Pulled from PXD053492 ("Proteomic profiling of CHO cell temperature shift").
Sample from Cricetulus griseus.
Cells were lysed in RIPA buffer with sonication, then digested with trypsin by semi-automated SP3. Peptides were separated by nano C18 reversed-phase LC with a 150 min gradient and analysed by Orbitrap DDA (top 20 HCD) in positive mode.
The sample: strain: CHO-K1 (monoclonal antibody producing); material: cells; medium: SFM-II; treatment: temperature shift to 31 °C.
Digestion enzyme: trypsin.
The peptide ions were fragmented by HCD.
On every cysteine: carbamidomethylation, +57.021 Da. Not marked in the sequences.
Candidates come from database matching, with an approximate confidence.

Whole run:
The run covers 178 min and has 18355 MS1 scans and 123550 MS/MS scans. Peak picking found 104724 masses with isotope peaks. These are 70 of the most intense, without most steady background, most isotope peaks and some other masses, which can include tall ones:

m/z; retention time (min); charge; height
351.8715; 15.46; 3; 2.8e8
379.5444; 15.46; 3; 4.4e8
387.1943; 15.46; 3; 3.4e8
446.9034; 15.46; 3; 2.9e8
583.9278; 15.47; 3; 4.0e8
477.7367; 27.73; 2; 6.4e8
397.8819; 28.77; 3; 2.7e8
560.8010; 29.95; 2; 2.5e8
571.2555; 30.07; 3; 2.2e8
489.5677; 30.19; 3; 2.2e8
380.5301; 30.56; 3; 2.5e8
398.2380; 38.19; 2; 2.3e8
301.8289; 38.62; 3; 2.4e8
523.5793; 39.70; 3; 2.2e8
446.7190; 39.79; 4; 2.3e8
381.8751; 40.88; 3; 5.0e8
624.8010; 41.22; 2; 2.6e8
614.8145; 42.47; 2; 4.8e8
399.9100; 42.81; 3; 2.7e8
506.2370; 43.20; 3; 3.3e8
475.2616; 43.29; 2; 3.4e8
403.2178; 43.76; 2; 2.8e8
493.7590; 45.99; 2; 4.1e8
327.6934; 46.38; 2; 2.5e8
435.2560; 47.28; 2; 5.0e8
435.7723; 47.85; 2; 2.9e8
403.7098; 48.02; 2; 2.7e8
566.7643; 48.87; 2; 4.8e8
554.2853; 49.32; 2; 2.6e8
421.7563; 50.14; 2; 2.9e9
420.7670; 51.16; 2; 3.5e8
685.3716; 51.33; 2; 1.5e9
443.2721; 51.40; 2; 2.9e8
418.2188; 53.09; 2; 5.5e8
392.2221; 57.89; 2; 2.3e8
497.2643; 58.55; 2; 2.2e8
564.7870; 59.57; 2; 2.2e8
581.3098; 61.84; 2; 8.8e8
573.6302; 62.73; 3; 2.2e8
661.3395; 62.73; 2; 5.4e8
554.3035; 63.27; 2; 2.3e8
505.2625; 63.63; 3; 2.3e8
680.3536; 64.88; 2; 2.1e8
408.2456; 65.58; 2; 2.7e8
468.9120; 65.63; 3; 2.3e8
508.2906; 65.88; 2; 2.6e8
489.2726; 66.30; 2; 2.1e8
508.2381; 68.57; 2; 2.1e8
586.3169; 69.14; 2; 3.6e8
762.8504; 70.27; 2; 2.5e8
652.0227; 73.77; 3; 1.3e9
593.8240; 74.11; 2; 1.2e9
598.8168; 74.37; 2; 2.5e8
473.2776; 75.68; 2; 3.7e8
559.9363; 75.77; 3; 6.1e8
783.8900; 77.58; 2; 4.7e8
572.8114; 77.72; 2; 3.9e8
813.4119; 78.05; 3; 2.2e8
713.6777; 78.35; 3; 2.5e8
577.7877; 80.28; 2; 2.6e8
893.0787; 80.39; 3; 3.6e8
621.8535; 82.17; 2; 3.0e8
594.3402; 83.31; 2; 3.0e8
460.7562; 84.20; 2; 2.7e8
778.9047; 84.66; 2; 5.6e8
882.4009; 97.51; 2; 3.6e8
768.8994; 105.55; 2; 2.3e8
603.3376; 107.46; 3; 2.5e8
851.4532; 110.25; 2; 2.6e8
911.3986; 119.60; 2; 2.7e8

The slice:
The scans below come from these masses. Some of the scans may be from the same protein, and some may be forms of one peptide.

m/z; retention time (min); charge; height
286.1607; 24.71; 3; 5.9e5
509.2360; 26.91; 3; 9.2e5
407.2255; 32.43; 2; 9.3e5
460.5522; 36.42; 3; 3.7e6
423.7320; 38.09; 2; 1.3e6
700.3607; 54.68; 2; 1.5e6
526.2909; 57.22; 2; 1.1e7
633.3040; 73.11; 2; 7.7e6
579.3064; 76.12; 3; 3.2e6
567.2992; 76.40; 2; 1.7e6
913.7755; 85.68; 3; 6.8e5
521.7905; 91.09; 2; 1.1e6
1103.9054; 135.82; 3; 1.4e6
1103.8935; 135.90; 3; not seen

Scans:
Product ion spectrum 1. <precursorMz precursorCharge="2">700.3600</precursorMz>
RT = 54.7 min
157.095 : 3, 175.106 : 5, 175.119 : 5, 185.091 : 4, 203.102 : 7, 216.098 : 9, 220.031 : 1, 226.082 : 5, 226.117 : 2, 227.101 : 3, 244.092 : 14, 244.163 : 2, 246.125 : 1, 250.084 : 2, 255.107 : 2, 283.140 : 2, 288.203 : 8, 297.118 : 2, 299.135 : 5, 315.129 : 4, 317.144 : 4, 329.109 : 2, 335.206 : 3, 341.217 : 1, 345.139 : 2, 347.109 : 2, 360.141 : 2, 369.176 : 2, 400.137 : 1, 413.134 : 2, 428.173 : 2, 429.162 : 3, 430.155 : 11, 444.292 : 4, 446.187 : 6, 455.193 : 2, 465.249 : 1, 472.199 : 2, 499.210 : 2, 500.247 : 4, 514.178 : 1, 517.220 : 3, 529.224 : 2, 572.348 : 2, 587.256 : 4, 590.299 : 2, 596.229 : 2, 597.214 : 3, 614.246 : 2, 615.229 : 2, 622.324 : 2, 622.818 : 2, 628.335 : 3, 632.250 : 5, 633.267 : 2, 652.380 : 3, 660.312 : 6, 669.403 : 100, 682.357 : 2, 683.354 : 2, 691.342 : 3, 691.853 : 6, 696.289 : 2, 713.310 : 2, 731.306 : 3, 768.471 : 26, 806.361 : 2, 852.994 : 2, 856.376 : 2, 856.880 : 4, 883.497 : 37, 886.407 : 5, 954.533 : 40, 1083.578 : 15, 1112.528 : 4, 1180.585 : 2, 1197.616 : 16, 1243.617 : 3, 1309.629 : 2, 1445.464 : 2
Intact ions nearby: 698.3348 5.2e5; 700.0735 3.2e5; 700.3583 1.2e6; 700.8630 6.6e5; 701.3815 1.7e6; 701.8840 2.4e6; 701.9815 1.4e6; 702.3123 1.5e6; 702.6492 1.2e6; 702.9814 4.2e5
Fragment matches: 175.119 is y1, 288.203 is y2, 444.292 is y4, 572.348 is y5, 669.403 is y6, 335.206 is y6++, 768.471 is y7, 883.497 is y8, 954.533 is y9, 1083.578 is y10, 1197.616 is y11, 203.102 is b2, 317.144 is b3, 446.187 is b4, 517.220 is b5, 632.250 is b6, 1112.528 is b11, 652.380 is y6-NH3, 1180.585 is y11-NH3, 185.091 is b2-H2O, 299.135 is b3-H2O, 428.173 is b4-H2O, 429.162 is b4-NH3, 499.210 is b5-H2O, 614.246 is b6-H2O, 615.229 is b6-NH3, 713.310 is b7-H2O, 175.106 is a2, 691.853 is precursor-NH3++, 157.095 is internal-GV, 216.098 is internal-TN, 226.082 is internal-NE-H2O, 226.117 is internal-PQ, 244.092 is internal-NE, 283.140 is internal-PQG, 297.118 is internal-NEA-H2O, 315.129 is internal-NEA, 345.139 is internal-TNE, 430.155 is internal-NEAD
Leading candidate: TTNEADVPQGVIR
Certainty: 99%
Alternatives: none found
Protein: Rho GTPase-activating protein 18 (LOC103158731, A0A8C2LG22)

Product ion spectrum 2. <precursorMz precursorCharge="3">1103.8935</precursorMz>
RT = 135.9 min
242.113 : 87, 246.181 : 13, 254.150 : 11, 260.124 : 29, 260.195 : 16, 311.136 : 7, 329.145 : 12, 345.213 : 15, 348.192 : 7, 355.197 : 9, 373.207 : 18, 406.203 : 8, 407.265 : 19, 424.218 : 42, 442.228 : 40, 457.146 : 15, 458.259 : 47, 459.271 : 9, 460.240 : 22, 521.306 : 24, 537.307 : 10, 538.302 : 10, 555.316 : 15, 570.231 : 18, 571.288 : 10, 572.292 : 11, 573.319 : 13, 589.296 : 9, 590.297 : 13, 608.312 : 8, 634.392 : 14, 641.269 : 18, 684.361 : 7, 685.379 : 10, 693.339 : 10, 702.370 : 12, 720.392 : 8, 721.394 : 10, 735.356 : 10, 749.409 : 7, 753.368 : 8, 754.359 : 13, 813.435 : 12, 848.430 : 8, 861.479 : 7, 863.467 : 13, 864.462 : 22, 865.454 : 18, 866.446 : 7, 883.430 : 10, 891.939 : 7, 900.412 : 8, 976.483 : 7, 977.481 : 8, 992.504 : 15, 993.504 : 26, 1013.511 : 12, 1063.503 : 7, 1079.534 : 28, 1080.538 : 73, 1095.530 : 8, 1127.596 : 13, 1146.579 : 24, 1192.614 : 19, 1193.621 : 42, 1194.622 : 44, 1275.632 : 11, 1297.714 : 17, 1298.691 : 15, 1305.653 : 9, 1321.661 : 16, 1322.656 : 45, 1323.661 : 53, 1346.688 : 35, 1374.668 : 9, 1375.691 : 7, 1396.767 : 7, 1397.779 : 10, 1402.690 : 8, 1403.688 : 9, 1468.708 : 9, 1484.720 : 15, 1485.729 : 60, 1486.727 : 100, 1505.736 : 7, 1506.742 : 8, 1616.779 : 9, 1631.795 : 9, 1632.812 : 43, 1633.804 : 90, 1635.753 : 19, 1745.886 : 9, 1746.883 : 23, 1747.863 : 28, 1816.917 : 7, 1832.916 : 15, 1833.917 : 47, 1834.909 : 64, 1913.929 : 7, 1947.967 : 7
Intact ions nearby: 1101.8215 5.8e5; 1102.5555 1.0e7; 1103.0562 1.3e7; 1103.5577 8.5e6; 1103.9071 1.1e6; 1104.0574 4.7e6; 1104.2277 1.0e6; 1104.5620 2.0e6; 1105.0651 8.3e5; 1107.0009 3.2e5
Fragment matches: 246.181 is y2, 458.259 is y4, 685.379 is y6, 813.435 is y8, 1127.596 is y11, 1297.714 is y13, 1396.767 is y14, 1013.511 is y28+++, 1403.688 is b13, 1913.929 is b17, 1192.614 is b22++, 1375.691 is y26-NH3++, 254.150 is b3-H2O, 693.339 is b13-H2O++, 1397.779 is y14 iso1
Leading candidate: ASLDRPFTN(deam)LESAFYSIVGLNSLGAQVPDVK
Certainty: 25%
Alternatives: ASLDRPFTNLESAFYSIVGLNSLGAQVPDVK via the M+1 peak, probability 15%; none of these, probability 60%
Protein: Dolichyl-diphosphooligosaccharide--protein glycosyltransferase subunit 2 (Rpn2, A0A9J7G620), if the peptide is right

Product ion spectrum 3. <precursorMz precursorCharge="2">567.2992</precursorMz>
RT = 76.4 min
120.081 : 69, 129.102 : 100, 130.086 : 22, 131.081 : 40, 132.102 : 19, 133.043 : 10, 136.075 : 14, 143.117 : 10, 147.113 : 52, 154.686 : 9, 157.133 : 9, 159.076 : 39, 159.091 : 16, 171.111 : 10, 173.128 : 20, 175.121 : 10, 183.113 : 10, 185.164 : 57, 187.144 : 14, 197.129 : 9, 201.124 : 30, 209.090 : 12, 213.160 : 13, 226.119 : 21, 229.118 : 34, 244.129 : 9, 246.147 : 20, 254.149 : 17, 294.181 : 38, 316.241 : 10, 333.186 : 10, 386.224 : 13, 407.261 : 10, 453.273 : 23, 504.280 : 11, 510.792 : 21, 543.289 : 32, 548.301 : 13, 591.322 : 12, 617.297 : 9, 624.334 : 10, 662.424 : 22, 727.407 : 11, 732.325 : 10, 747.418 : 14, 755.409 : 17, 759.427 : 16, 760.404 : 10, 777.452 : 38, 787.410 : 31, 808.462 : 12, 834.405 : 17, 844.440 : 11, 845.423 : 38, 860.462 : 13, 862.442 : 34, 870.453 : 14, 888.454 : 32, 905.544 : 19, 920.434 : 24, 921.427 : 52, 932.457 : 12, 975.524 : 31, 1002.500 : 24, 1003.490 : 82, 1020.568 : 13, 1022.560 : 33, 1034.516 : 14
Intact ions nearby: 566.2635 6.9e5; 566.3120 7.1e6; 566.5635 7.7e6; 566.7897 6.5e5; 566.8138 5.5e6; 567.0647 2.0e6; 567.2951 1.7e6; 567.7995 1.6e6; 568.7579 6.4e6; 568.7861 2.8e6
Fragment matches: 132.102 is y1, 246.147 is y2, 747.418 is y6, 862.442 is y7, 975.524 is y8, 159.076 is b2, 543.289 is b5, 787.410 is b7, 888.454 is b8, 1002.500 is b9, 229.118 is y2-NH3, 844.440 is y7-H2O, 845.423 is y7-NH3, 254.149 is b3-H2O, 870.453 is b8-H2O, 131.081 is a2, 860.462 is a8, 120.081 is imm. F
Leading candidate: ASLDRPFTNL
Certainty: 99%
Alternatives: none found
Protein: Dolichyl-diphosphooligosaccharide--protein glycosyltransferase subunit 2 (Rpn2, A0A9J7G620)

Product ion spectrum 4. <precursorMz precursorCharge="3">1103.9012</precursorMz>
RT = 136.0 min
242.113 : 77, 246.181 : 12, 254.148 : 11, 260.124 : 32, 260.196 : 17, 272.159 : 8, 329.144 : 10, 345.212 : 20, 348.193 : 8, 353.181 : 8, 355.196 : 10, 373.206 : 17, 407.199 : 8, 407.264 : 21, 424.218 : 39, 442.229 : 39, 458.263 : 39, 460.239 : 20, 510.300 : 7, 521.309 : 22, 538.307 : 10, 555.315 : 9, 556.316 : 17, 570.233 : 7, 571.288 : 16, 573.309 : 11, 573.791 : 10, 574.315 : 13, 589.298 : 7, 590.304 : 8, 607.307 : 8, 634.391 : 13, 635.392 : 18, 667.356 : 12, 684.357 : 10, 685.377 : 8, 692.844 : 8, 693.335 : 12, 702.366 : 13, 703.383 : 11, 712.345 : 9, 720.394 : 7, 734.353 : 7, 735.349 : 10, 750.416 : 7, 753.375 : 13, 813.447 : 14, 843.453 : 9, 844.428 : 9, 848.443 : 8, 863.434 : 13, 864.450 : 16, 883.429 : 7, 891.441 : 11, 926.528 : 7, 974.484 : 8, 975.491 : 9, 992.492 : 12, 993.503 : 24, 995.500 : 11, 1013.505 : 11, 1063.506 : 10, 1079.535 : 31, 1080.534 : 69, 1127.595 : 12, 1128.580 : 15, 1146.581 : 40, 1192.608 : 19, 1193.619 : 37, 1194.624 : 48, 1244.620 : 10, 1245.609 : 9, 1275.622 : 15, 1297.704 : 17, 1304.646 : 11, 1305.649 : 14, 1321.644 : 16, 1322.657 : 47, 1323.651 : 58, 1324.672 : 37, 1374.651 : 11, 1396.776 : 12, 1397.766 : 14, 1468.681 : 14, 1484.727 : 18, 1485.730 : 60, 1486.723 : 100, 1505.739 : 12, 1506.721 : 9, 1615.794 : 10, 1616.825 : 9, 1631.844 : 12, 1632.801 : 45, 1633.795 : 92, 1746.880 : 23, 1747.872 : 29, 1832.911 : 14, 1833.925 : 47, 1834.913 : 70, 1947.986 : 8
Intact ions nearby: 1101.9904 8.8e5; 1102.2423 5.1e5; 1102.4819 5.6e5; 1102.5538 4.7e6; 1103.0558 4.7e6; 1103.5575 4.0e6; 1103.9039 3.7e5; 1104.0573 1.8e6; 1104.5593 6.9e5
Fragment matches: 246.181 is y2, 458.263 is y4, 685.377 is y6, 813.447 is y8, 926.528 is y9, 1127.595 is y11, 1297.704 is y13, 1396.776 is y14, 272.159 is b3, 1245.609 is b11, 1192.608 is b22++, 254.148 is b3-H2O, 693.335 is b13-H2O++, 1304.646 is b25-NH3++
Leading candidate: ASLDRPFTN(deam)LESAFYSIVGLNSLGAQVPDVK
Certainty: 50%
Alternatives: ASLDRPFTNLESAFYSIVGLNSLGAQVPDVK via the M+1 peak, probability 10%; ASLDR(cit)PFTNLESAFYSIVGLNSLGAQVPDVK, probability 5%; none of these, probability 35%
Protein: Dolichyl-diphosphooligosaccharide--protein glycosyltransferase subunit 2 (Rpn2, A0A9J7G620), if the peptide is right

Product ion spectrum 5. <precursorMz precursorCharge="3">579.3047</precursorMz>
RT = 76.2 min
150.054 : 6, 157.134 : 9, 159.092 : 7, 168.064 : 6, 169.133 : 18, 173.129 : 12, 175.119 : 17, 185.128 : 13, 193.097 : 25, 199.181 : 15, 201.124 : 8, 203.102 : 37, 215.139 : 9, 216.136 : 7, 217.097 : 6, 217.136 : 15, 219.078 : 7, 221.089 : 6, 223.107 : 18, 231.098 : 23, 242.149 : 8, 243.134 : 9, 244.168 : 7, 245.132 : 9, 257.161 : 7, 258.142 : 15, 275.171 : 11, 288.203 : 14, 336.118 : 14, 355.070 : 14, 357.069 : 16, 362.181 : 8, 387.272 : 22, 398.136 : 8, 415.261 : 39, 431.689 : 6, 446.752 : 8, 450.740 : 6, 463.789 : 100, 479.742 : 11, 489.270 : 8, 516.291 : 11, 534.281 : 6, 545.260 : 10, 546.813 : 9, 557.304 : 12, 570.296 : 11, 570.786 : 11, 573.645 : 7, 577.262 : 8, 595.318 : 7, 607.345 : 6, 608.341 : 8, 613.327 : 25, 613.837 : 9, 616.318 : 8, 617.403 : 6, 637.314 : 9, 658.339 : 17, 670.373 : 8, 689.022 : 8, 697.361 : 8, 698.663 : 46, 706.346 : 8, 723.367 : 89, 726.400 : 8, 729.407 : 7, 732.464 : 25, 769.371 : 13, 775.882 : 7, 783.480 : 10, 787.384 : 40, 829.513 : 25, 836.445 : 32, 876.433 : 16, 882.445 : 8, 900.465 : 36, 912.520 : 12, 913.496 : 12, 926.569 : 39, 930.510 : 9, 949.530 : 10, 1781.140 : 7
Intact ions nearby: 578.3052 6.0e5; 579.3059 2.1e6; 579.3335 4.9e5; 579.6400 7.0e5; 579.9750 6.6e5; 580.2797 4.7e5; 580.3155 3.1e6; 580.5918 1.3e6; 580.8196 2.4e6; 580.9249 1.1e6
Fragment matches: 275.171 is y2, 608.341 is y5, 723.367 is y6, 362.181 is y6++, 836.445 is y7, 949.530 is y8, 216.136 is b2, 545.260 is b5, 658.339 is b6, 787.384 is b7, 900.465 is b8, 450.740 is b8++, 257.161 is y2-H2O, 258.142 is y2-NH3, 706.346 is y6-NH3, 769.371 is b7-H2O, 882.445 is b8-H2O, 336.118 is internal-N(deam)GY
Leading candidate: SKEEALELIN(deam)GYIQK
Certainty: 98%
Alternatives: none found
Protein: Peptidyl-prolyl cis-trans isomerase (I79_005909, G3H6F2)

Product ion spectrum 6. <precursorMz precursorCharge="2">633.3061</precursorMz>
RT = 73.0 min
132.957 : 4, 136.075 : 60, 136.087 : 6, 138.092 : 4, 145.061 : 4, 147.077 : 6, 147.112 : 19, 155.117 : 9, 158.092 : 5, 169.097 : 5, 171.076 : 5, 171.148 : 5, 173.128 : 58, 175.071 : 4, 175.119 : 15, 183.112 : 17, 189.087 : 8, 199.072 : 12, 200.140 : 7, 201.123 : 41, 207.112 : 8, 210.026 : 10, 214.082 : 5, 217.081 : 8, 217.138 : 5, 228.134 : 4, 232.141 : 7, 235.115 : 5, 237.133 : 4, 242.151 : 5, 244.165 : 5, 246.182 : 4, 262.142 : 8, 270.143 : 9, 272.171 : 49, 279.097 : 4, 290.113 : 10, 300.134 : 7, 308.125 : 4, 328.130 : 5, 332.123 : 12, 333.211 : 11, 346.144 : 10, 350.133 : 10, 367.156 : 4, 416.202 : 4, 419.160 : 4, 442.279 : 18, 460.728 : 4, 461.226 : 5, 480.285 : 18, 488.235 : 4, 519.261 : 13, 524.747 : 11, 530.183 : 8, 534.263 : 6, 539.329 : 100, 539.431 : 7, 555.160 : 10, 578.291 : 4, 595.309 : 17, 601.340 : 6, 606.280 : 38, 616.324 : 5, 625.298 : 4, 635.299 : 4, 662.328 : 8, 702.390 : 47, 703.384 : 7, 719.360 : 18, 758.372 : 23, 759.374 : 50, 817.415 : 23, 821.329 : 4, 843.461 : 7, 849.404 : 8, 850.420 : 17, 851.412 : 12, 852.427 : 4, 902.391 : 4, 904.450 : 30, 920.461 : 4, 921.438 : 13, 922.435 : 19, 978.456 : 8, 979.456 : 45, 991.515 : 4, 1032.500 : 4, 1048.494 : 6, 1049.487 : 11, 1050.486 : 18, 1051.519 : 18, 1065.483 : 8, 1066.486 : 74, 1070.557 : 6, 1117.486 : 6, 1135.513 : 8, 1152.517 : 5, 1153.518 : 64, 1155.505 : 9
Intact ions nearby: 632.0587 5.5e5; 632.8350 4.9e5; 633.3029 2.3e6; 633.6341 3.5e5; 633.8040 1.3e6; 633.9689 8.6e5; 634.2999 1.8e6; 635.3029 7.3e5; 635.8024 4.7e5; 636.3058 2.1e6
Fragment matches: 147.112 is y1, 246.182 is y2, 333.211 is y3, 480.285 is y4, 595.309 is y5, 758.372 is y6, 921.438 is y7, 461.226 is y7++, 978.456 is y8, 1065.483 is y9, 1152.517 is y10, 201.123 is b2, 578.291 is y5-NH3, 1135.513 is y10-NH3, 183.112 is b2-H2O, 270.143 is b3-H2O, 173.128 is a2, 290.113 is internal-SGY-H2O, 308.125 is internal-SGY, 332.123 is internal-DFS-H2O, 350.133 is internal-DFS, 136.075 is imm. Y
Leading candidate: LSSGYYDFSVK
Certainty: 99%
Alternatives: none found
Protein: Dolichyl-diphosphooligosaccharide--protein glycosyltransferase subunit 2 (Rpn2, A0A9J7G620)

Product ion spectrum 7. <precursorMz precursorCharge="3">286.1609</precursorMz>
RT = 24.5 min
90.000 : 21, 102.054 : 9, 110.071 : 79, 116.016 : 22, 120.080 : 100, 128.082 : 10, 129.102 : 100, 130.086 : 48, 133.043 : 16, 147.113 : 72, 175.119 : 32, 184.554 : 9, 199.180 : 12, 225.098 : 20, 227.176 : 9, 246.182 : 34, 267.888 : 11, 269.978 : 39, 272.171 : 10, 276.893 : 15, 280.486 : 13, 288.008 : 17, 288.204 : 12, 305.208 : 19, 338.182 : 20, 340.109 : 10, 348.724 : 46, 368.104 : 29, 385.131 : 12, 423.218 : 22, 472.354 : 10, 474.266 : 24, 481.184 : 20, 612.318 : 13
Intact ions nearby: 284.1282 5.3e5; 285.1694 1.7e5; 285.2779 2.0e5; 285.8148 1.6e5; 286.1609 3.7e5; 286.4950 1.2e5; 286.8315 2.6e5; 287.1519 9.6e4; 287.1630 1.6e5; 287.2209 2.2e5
Fragment matches: 147.113 is y1, 246.182 is y2, 472.354 is y4, 305.208 is y5++, 348.724 is y6++, 385.131 is b3, 129.102 is y1-H2O, 130.086 is y1-NH3, 133.043 is a1, 280.486 is precursor-NH3+++, 338.182 is internal-SHL, 110.071 is imm. H
Leading candidate: CSHLLVK
Certainty: 99%
Alternatives: none found
Protein: Peptidyl-prolyl cis-trans isomerase (I79_005909, G3H6F2)

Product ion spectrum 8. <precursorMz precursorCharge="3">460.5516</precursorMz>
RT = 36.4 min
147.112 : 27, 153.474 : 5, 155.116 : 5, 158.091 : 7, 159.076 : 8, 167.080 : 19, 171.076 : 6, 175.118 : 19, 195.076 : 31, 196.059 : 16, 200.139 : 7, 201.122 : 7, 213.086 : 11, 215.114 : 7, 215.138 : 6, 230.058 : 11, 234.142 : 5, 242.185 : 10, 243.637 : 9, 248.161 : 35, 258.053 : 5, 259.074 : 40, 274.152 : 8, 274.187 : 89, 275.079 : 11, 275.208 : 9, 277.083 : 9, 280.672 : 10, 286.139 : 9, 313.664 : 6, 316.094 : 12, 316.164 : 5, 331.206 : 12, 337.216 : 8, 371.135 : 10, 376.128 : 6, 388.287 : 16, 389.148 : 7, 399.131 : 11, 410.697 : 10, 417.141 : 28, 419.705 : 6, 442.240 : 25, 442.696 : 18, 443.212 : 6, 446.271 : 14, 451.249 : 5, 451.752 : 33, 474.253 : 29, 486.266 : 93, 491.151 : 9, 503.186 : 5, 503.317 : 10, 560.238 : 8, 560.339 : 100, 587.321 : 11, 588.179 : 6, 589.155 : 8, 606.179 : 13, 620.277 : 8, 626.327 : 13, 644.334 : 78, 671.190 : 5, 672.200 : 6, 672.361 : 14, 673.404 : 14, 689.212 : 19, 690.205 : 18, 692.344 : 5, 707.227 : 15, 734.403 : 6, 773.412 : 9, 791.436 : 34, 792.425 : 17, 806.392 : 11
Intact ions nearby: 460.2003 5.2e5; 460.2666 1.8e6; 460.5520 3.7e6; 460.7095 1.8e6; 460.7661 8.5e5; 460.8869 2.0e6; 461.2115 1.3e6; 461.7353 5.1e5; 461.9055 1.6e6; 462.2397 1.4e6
Fragment matches: 147.112 is y1, 275.208 is y2, 388.287 is y3, 503.317 is y4, 560.339 is y5, 280.672 is y5++, 337.216 is y6++, 275.079 is b2, 376.128 is b3, 491.151 is b4, 606.179 is b5, 707.227 is b6, 258.053 is b2-NH3, 589.155 is b5-NH3, 689.212 is b6-H2O, 690.205 is b6-NH3, 286.139 is internal-IGD
Leading candidate: CNTDDTIGDLKK
Certainty: 99%
Alternatives: none found
Protein: Peptidyl-prolyl cis-trans isomerase (I79_005909, G3H6F2)

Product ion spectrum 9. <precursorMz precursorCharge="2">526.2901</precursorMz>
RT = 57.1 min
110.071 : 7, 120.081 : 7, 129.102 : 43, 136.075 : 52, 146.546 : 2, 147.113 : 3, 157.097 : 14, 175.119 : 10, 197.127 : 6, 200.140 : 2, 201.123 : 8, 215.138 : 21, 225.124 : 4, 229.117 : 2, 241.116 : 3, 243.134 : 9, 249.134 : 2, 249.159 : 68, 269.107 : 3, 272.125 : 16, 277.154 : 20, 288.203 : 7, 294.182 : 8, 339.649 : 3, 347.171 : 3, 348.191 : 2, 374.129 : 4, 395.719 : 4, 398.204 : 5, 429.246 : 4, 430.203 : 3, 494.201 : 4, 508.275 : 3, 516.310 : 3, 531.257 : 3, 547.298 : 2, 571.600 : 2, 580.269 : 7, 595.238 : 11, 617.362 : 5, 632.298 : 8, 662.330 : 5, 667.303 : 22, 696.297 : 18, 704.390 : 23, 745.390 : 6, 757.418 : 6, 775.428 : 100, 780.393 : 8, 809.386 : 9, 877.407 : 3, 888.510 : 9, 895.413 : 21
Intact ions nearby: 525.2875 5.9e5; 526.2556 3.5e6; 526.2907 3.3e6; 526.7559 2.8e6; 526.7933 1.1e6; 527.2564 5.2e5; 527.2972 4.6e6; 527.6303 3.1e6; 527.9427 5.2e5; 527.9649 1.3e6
Fragment matches: 175.119 is y1, 288.203 is y2, 516.310 is y4, 617.362 is y5, 704.390 is y6, 775.428 is y7, 888.510 is y8, 277.154 is b2, 348.191 is b3, 757.418 is y7-H2O, 249.159 is a2, 201.123 is internal-TV, 215.138 is internal-EL-CO, 225.124 is internal-EL-H2O, 229.117 is internal-VE, 243.134 is internal-EL, 136.075 is imm. Y
Leading candidate: YIASTVELR
Certainty: 99%
Alternatives: none found
Protein: Dolichyl-diphosphooligosaccharide--protein glycosyltransferase subunit 2 (Rpn2, A0A9J7G620)

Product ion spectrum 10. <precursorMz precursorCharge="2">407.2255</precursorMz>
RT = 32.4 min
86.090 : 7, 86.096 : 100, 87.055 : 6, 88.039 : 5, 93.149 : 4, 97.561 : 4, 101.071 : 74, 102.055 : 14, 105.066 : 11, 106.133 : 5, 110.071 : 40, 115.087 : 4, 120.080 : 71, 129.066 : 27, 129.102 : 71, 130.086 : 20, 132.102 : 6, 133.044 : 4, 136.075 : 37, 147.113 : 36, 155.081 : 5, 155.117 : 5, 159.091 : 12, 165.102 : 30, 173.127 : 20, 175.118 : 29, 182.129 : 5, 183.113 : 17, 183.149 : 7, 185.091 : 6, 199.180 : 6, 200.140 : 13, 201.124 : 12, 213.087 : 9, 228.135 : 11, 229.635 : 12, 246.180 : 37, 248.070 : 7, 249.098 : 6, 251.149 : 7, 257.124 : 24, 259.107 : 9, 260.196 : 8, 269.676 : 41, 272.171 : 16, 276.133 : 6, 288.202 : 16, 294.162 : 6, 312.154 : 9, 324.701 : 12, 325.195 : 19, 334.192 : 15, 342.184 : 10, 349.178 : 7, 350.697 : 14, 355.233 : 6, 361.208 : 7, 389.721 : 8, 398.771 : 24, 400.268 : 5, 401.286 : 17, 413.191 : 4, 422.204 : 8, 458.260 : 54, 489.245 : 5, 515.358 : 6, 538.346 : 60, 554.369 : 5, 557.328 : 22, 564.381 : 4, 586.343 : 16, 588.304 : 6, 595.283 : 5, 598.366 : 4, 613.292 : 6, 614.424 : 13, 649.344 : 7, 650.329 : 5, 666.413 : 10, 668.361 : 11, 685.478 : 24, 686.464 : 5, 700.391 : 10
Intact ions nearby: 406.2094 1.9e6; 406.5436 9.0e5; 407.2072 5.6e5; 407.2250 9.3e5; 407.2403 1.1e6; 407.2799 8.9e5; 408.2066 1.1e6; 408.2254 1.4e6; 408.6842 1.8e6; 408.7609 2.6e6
Fragment matches: 147.113 is y1, 246.180 is y2, 361.208 is y3, 458.260 is y4, 229.635 is y4++, 557.328 is y5, 129.066 is b2, 257.124 is b3, 129.102 is y1-H2O, 130.086 is y1-NH3, 668.361 is y6-NH3, 334.192 is y6-H2O++, 101.071 is a2, 312.154 is internal-VPD, 88.039 is imm. D
Leading candidate: GAQVPDVK
Certainty: 99%
Alternatives: none found
Protein: Dolichyl-diphosphooligosaccharide--protein glycosyltransferase subunit 2 (Rpn2, A0A9J7G620)

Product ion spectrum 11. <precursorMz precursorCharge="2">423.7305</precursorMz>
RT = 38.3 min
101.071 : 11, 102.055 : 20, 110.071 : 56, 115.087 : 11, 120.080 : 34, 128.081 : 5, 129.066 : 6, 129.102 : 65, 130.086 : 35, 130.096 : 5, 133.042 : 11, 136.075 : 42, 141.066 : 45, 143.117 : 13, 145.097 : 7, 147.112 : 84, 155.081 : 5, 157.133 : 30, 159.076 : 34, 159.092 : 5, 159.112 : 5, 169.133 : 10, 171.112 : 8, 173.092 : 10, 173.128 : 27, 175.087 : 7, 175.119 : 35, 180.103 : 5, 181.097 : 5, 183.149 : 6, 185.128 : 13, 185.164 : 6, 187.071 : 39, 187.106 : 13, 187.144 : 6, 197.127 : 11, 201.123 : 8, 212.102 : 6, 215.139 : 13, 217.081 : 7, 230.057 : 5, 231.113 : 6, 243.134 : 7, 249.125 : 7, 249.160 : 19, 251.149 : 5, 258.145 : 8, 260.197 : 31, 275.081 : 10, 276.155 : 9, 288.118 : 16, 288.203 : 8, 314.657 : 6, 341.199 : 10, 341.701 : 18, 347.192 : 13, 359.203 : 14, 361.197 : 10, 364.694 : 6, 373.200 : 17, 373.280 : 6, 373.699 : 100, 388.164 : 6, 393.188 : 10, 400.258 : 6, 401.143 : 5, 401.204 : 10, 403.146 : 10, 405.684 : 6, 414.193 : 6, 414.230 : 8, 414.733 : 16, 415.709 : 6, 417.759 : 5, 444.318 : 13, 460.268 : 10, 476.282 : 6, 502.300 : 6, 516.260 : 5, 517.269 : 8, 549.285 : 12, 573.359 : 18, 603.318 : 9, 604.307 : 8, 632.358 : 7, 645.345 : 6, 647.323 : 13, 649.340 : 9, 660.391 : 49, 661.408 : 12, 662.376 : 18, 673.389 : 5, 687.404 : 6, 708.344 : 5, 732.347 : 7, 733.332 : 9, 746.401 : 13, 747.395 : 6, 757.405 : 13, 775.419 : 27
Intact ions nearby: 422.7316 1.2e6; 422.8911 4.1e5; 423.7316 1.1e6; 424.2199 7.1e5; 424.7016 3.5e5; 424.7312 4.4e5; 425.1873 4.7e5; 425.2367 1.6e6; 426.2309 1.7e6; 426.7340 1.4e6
Fragment matches: 147.112 is y1, 260.197 is y2, 373.280 is y3, 444.318 is y4, 573.359 is y5, 660.391 is y6, 775.419 is y7, 187.071 is b2, 403.146 is b4, 129.102 is y1-H2O, 130.086 is y1-NH3, 757.405 is y7-H2O, 159.076 is a2, 288.118 is internal-SEA, 401.204 is internal-SEAI, 102.055 is imm. E
Leading candidate: ADSEAILK
Certainty: 99%
Alternatives: none found
Protein: Spermine synthase (Sms, A0A8C2LC58)

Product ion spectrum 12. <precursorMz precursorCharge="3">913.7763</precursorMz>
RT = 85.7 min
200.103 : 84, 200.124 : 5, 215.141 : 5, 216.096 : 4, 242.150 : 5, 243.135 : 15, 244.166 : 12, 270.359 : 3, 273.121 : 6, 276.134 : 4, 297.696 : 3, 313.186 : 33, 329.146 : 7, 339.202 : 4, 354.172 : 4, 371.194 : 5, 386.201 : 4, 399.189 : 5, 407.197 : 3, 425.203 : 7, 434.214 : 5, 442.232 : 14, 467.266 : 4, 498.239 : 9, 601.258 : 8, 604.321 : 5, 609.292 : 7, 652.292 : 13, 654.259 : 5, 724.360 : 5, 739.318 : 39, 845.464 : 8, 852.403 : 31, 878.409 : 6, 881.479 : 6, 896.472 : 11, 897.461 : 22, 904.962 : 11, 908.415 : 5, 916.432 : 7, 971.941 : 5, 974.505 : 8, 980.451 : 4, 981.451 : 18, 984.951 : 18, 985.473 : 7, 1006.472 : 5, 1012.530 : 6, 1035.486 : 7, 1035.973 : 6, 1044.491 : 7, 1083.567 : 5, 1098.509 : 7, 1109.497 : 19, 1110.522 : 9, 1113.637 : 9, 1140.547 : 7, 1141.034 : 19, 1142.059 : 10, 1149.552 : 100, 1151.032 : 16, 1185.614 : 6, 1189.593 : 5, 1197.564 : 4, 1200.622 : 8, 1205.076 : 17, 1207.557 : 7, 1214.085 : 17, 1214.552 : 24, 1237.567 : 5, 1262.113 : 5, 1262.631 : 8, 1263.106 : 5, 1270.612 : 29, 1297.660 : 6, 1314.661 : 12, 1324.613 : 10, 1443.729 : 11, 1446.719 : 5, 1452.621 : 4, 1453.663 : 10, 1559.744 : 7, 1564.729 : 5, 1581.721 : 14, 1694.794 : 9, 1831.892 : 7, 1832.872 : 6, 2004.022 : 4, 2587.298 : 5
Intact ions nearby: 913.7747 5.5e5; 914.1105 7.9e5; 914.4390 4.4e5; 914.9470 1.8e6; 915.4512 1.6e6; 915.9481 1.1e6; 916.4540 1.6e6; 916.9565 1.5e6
Fragment matches: 434.214 is y3, 652.292 is y5, 739.318 is y6, 852.403 is y7, 981.451 is y8, 1109.497 is y9, 1237.567 is y10, 1324.613 is y11, 1453.663 is y12, 1581.721 is y13, 1694.794 is y14, 916.432 is y15++, 980.451 is y16++, 1044.491 is y17++, 1149.552 is y19++, 1214.085 is y20++, 1270.612 is y21++, 200.103 is b2, 313.186 is b3, 442.232 is b4, 971.941 is y16-NH3++, 1035.486 is y17-H2O++, 1035.973 is y17-NH3++, 1140.547 is y19-H2O++, 1141.034 is y19-NH3++, 1205.076 is y20-H2O++, 1262.113 is y21-NH3++, 425.203 is b4-NH3, 215.141 is internal-LE-CO, 242.150 is internal-QL, 243.135 is internal-LE, 339.202 is internal-PLQ, 371.194 is internal-QLE, 604.321 is internal-PLQQH
Leading candidate: AQLEPLQQHLQESQQEISSMQMR
Certainty: 99%
Alternatives: none found
Protein: Epidermal growth factor receptor substrate 15 (Eps15, A0A9J7FEH4)

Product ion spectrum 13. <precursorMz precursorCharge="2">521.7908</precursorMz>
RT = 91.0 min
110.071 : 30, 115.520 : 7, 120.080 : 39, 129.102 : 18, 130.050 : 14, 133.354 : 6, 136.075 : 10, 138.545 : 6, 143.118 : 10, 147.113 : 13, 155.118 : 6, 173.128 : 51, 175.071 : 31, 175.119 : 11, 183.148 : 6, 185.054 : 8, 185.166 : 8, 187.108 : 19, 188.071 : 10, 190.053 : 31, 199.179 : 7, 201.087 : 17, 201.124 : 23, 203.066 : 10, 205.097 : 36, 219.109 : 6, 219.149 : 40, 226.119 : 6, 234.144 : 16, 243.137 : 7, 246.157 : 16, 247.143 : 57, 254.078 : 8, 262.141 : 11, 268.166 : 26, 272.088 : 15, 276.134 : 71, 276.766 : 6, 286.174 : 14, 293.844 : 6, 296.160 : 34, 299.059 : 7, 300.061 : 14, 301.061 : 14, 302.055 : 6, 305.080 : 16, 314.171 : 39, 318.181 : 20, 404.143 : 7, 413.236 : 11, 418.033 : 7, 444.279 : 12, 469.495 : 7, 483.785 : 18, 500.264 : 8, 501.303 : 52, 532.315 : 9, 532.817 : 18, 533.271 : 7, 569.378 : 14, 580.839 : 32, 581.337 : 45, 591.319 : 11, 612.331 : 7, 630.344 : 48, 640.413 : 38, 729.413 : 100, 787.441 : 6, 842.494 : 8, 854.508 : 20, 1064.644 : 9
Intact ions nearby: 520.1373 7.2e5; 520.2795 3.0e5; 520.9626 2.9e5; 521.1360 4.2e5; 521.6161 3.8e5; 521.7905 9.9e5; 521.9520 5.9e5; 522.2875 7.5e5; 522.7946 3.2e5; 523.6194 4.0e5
Fragment matches: 147.113 is y1, 234.144 is y2, 444.279 is y4, 501.303 is y5, 630.344 is y6, 729.413 is y7, 842.494 is y8, 201.087 is b2, 314.171 is b3, 413.236 is b4, 129.102 is y1-H2O, 612.331 is y6-H2O, 296.160 is b3-H2O, 286.174 is a3, 268.166 is internal-GPL
Leading candidate: (ac)-ASIVEGPLSK
Certainty: 99%
Alternatives: none found
Protein: Oxysterol-binding protein (Osbpl9, A0A9J7JDX7)

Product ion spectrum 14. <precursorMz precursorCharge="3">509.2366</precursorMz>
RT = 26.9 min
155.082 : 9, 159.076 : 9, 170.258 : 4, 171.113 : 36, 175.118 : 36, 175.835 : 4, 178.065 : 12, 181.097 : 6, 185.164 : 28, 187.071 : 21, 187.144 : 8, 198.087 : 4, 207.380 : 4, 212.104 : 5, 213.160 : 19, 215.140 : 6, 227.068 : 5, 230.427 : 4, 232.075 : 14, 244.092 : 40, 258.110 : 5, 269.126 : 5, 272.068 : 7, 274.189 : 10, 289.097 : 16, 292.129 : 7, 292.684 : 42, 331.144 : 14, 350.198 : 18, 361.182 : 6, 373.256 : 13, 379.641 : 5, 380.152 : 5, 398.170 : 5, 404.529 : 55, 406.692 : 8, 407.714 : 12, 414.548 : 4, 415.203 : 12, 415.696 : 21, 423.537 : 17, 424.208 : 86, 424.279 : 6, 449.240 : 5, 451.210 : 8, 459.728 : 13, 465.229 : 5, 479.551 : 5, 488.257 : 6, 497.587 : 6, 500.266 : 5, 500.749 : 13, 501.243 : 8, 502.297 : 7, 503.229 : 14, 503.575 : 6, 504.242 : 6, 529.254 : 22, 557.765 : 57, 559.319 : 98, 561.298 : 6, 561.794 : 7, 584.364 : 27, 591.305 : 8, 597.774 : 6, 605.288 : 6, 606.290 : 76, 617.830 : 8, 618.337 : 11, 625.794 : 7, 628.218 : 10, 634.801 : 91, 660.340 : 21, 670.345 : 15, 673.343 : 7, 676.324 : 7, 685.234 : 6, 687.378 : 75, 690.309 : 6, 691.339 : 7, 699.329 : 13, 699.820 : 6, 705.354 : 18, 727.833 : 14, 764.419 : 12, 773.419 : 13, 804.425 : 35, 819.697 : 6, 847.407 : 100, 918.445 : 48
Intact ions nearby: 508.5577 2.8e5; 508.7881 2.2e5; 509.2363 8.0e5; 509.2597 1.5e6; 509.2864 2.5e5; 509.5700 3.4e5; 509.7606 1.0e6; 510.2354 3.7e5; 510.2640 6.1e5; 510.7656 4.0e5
Fragment matches: 175.118 is y1, 584.364 is y5, 292.684 is y5++, 350.198 is y6++, 407.714 is y7++, 465.229 is y8++, 500.749 is y9++, 529.254 is y10++, 557.765 is y11++, 606.290 is y12++, 634.801 is y13++, 423.537 is y13+++, 699.329 is y14++, 727.833 is y15++, 258.110 is b3, 597.774 is y12-NH3++, 625.794 is y13-H2O++, 690.309 is y14-H2O++, 503.229 is precursor-H2O+++, 212.104 is internal-GPG, 244.092 is internal-GEG, 269.126 is internal-GPGG, 398.170 is internal-PGGAD
Leading candidate: AGEGPGGADDDGPVRR
Certainty: 99%
Alternatives: none found
Protein: Protein phosphatase 1 regulatory subunit 14 (Ppp1r14b, A0A9J7JLI8)

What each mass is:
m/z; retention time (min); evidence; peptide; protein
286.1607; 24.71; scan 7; CSHLLVK; Peptidyl-prolyl cis-trans isomerase (G3H6F2)
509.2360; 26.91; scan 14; AGEGPGGADDDGPVRR; Ppp1r14b
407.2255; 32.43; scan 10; GAQVPDVK; Rpn2
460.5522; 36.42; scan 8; CNTDDTIGDLKK; Peptidyl-prolyl cis-trans isomerase (G3H6F2)
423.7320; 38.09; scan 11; ADSEAILK; Sms
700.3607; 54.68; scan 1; TTNEADVPQGVIR; Rho GTPase-activating protein 18 (A0A8C2LG22)
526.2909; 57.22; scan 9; YIASTVELR; Rpn2
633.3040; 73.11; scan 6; LSSGYYDFSVK; Rpn2
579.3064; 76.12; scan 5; SKEEALELIN(deam)GYIQK; Peptidyl-prolyl cis-trans isomerase (G3H6F2)
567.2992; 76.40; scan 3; ASLDRPFTNL; Rpn2
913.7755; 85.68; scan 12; AQLEPLQQHLQESQQEISSMQMR; Eps15
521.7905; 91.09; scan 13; (ac)-ASIVEGPLSK; Osbpl9
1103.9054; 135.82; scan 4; ASLDRPFTN(deam)LESAFYSIVGLNSLGAQVPDVK (uncertain); Rpn2, if the peptide is right
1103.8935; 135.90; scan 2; ASLDRPFTN(deam)LESAFYSIVGLNSLGAQVPDVK (only a guess); Rpn2, if the peptide is right

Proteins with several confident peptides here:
- Scans 3, 6, 9 and 10: 4 peptides of Dolichyl-diphosphooligosaccharide--protein glycosyltransferase subunit 2 (Rpn2, A0A9J7G620). These scans cover residues 39-48, 62-69, 342-352 and 359-367 of its 660 residues. Scans 2 and 4 may belong here too.
- Scans 5, 7 and 8: 3 peptides of Peptidyl-prolyl cis-trans isomerase (I79_005909, G3H6F2). These scans cover residues 55-66, 136-142 and 160-174 of its 242 residues.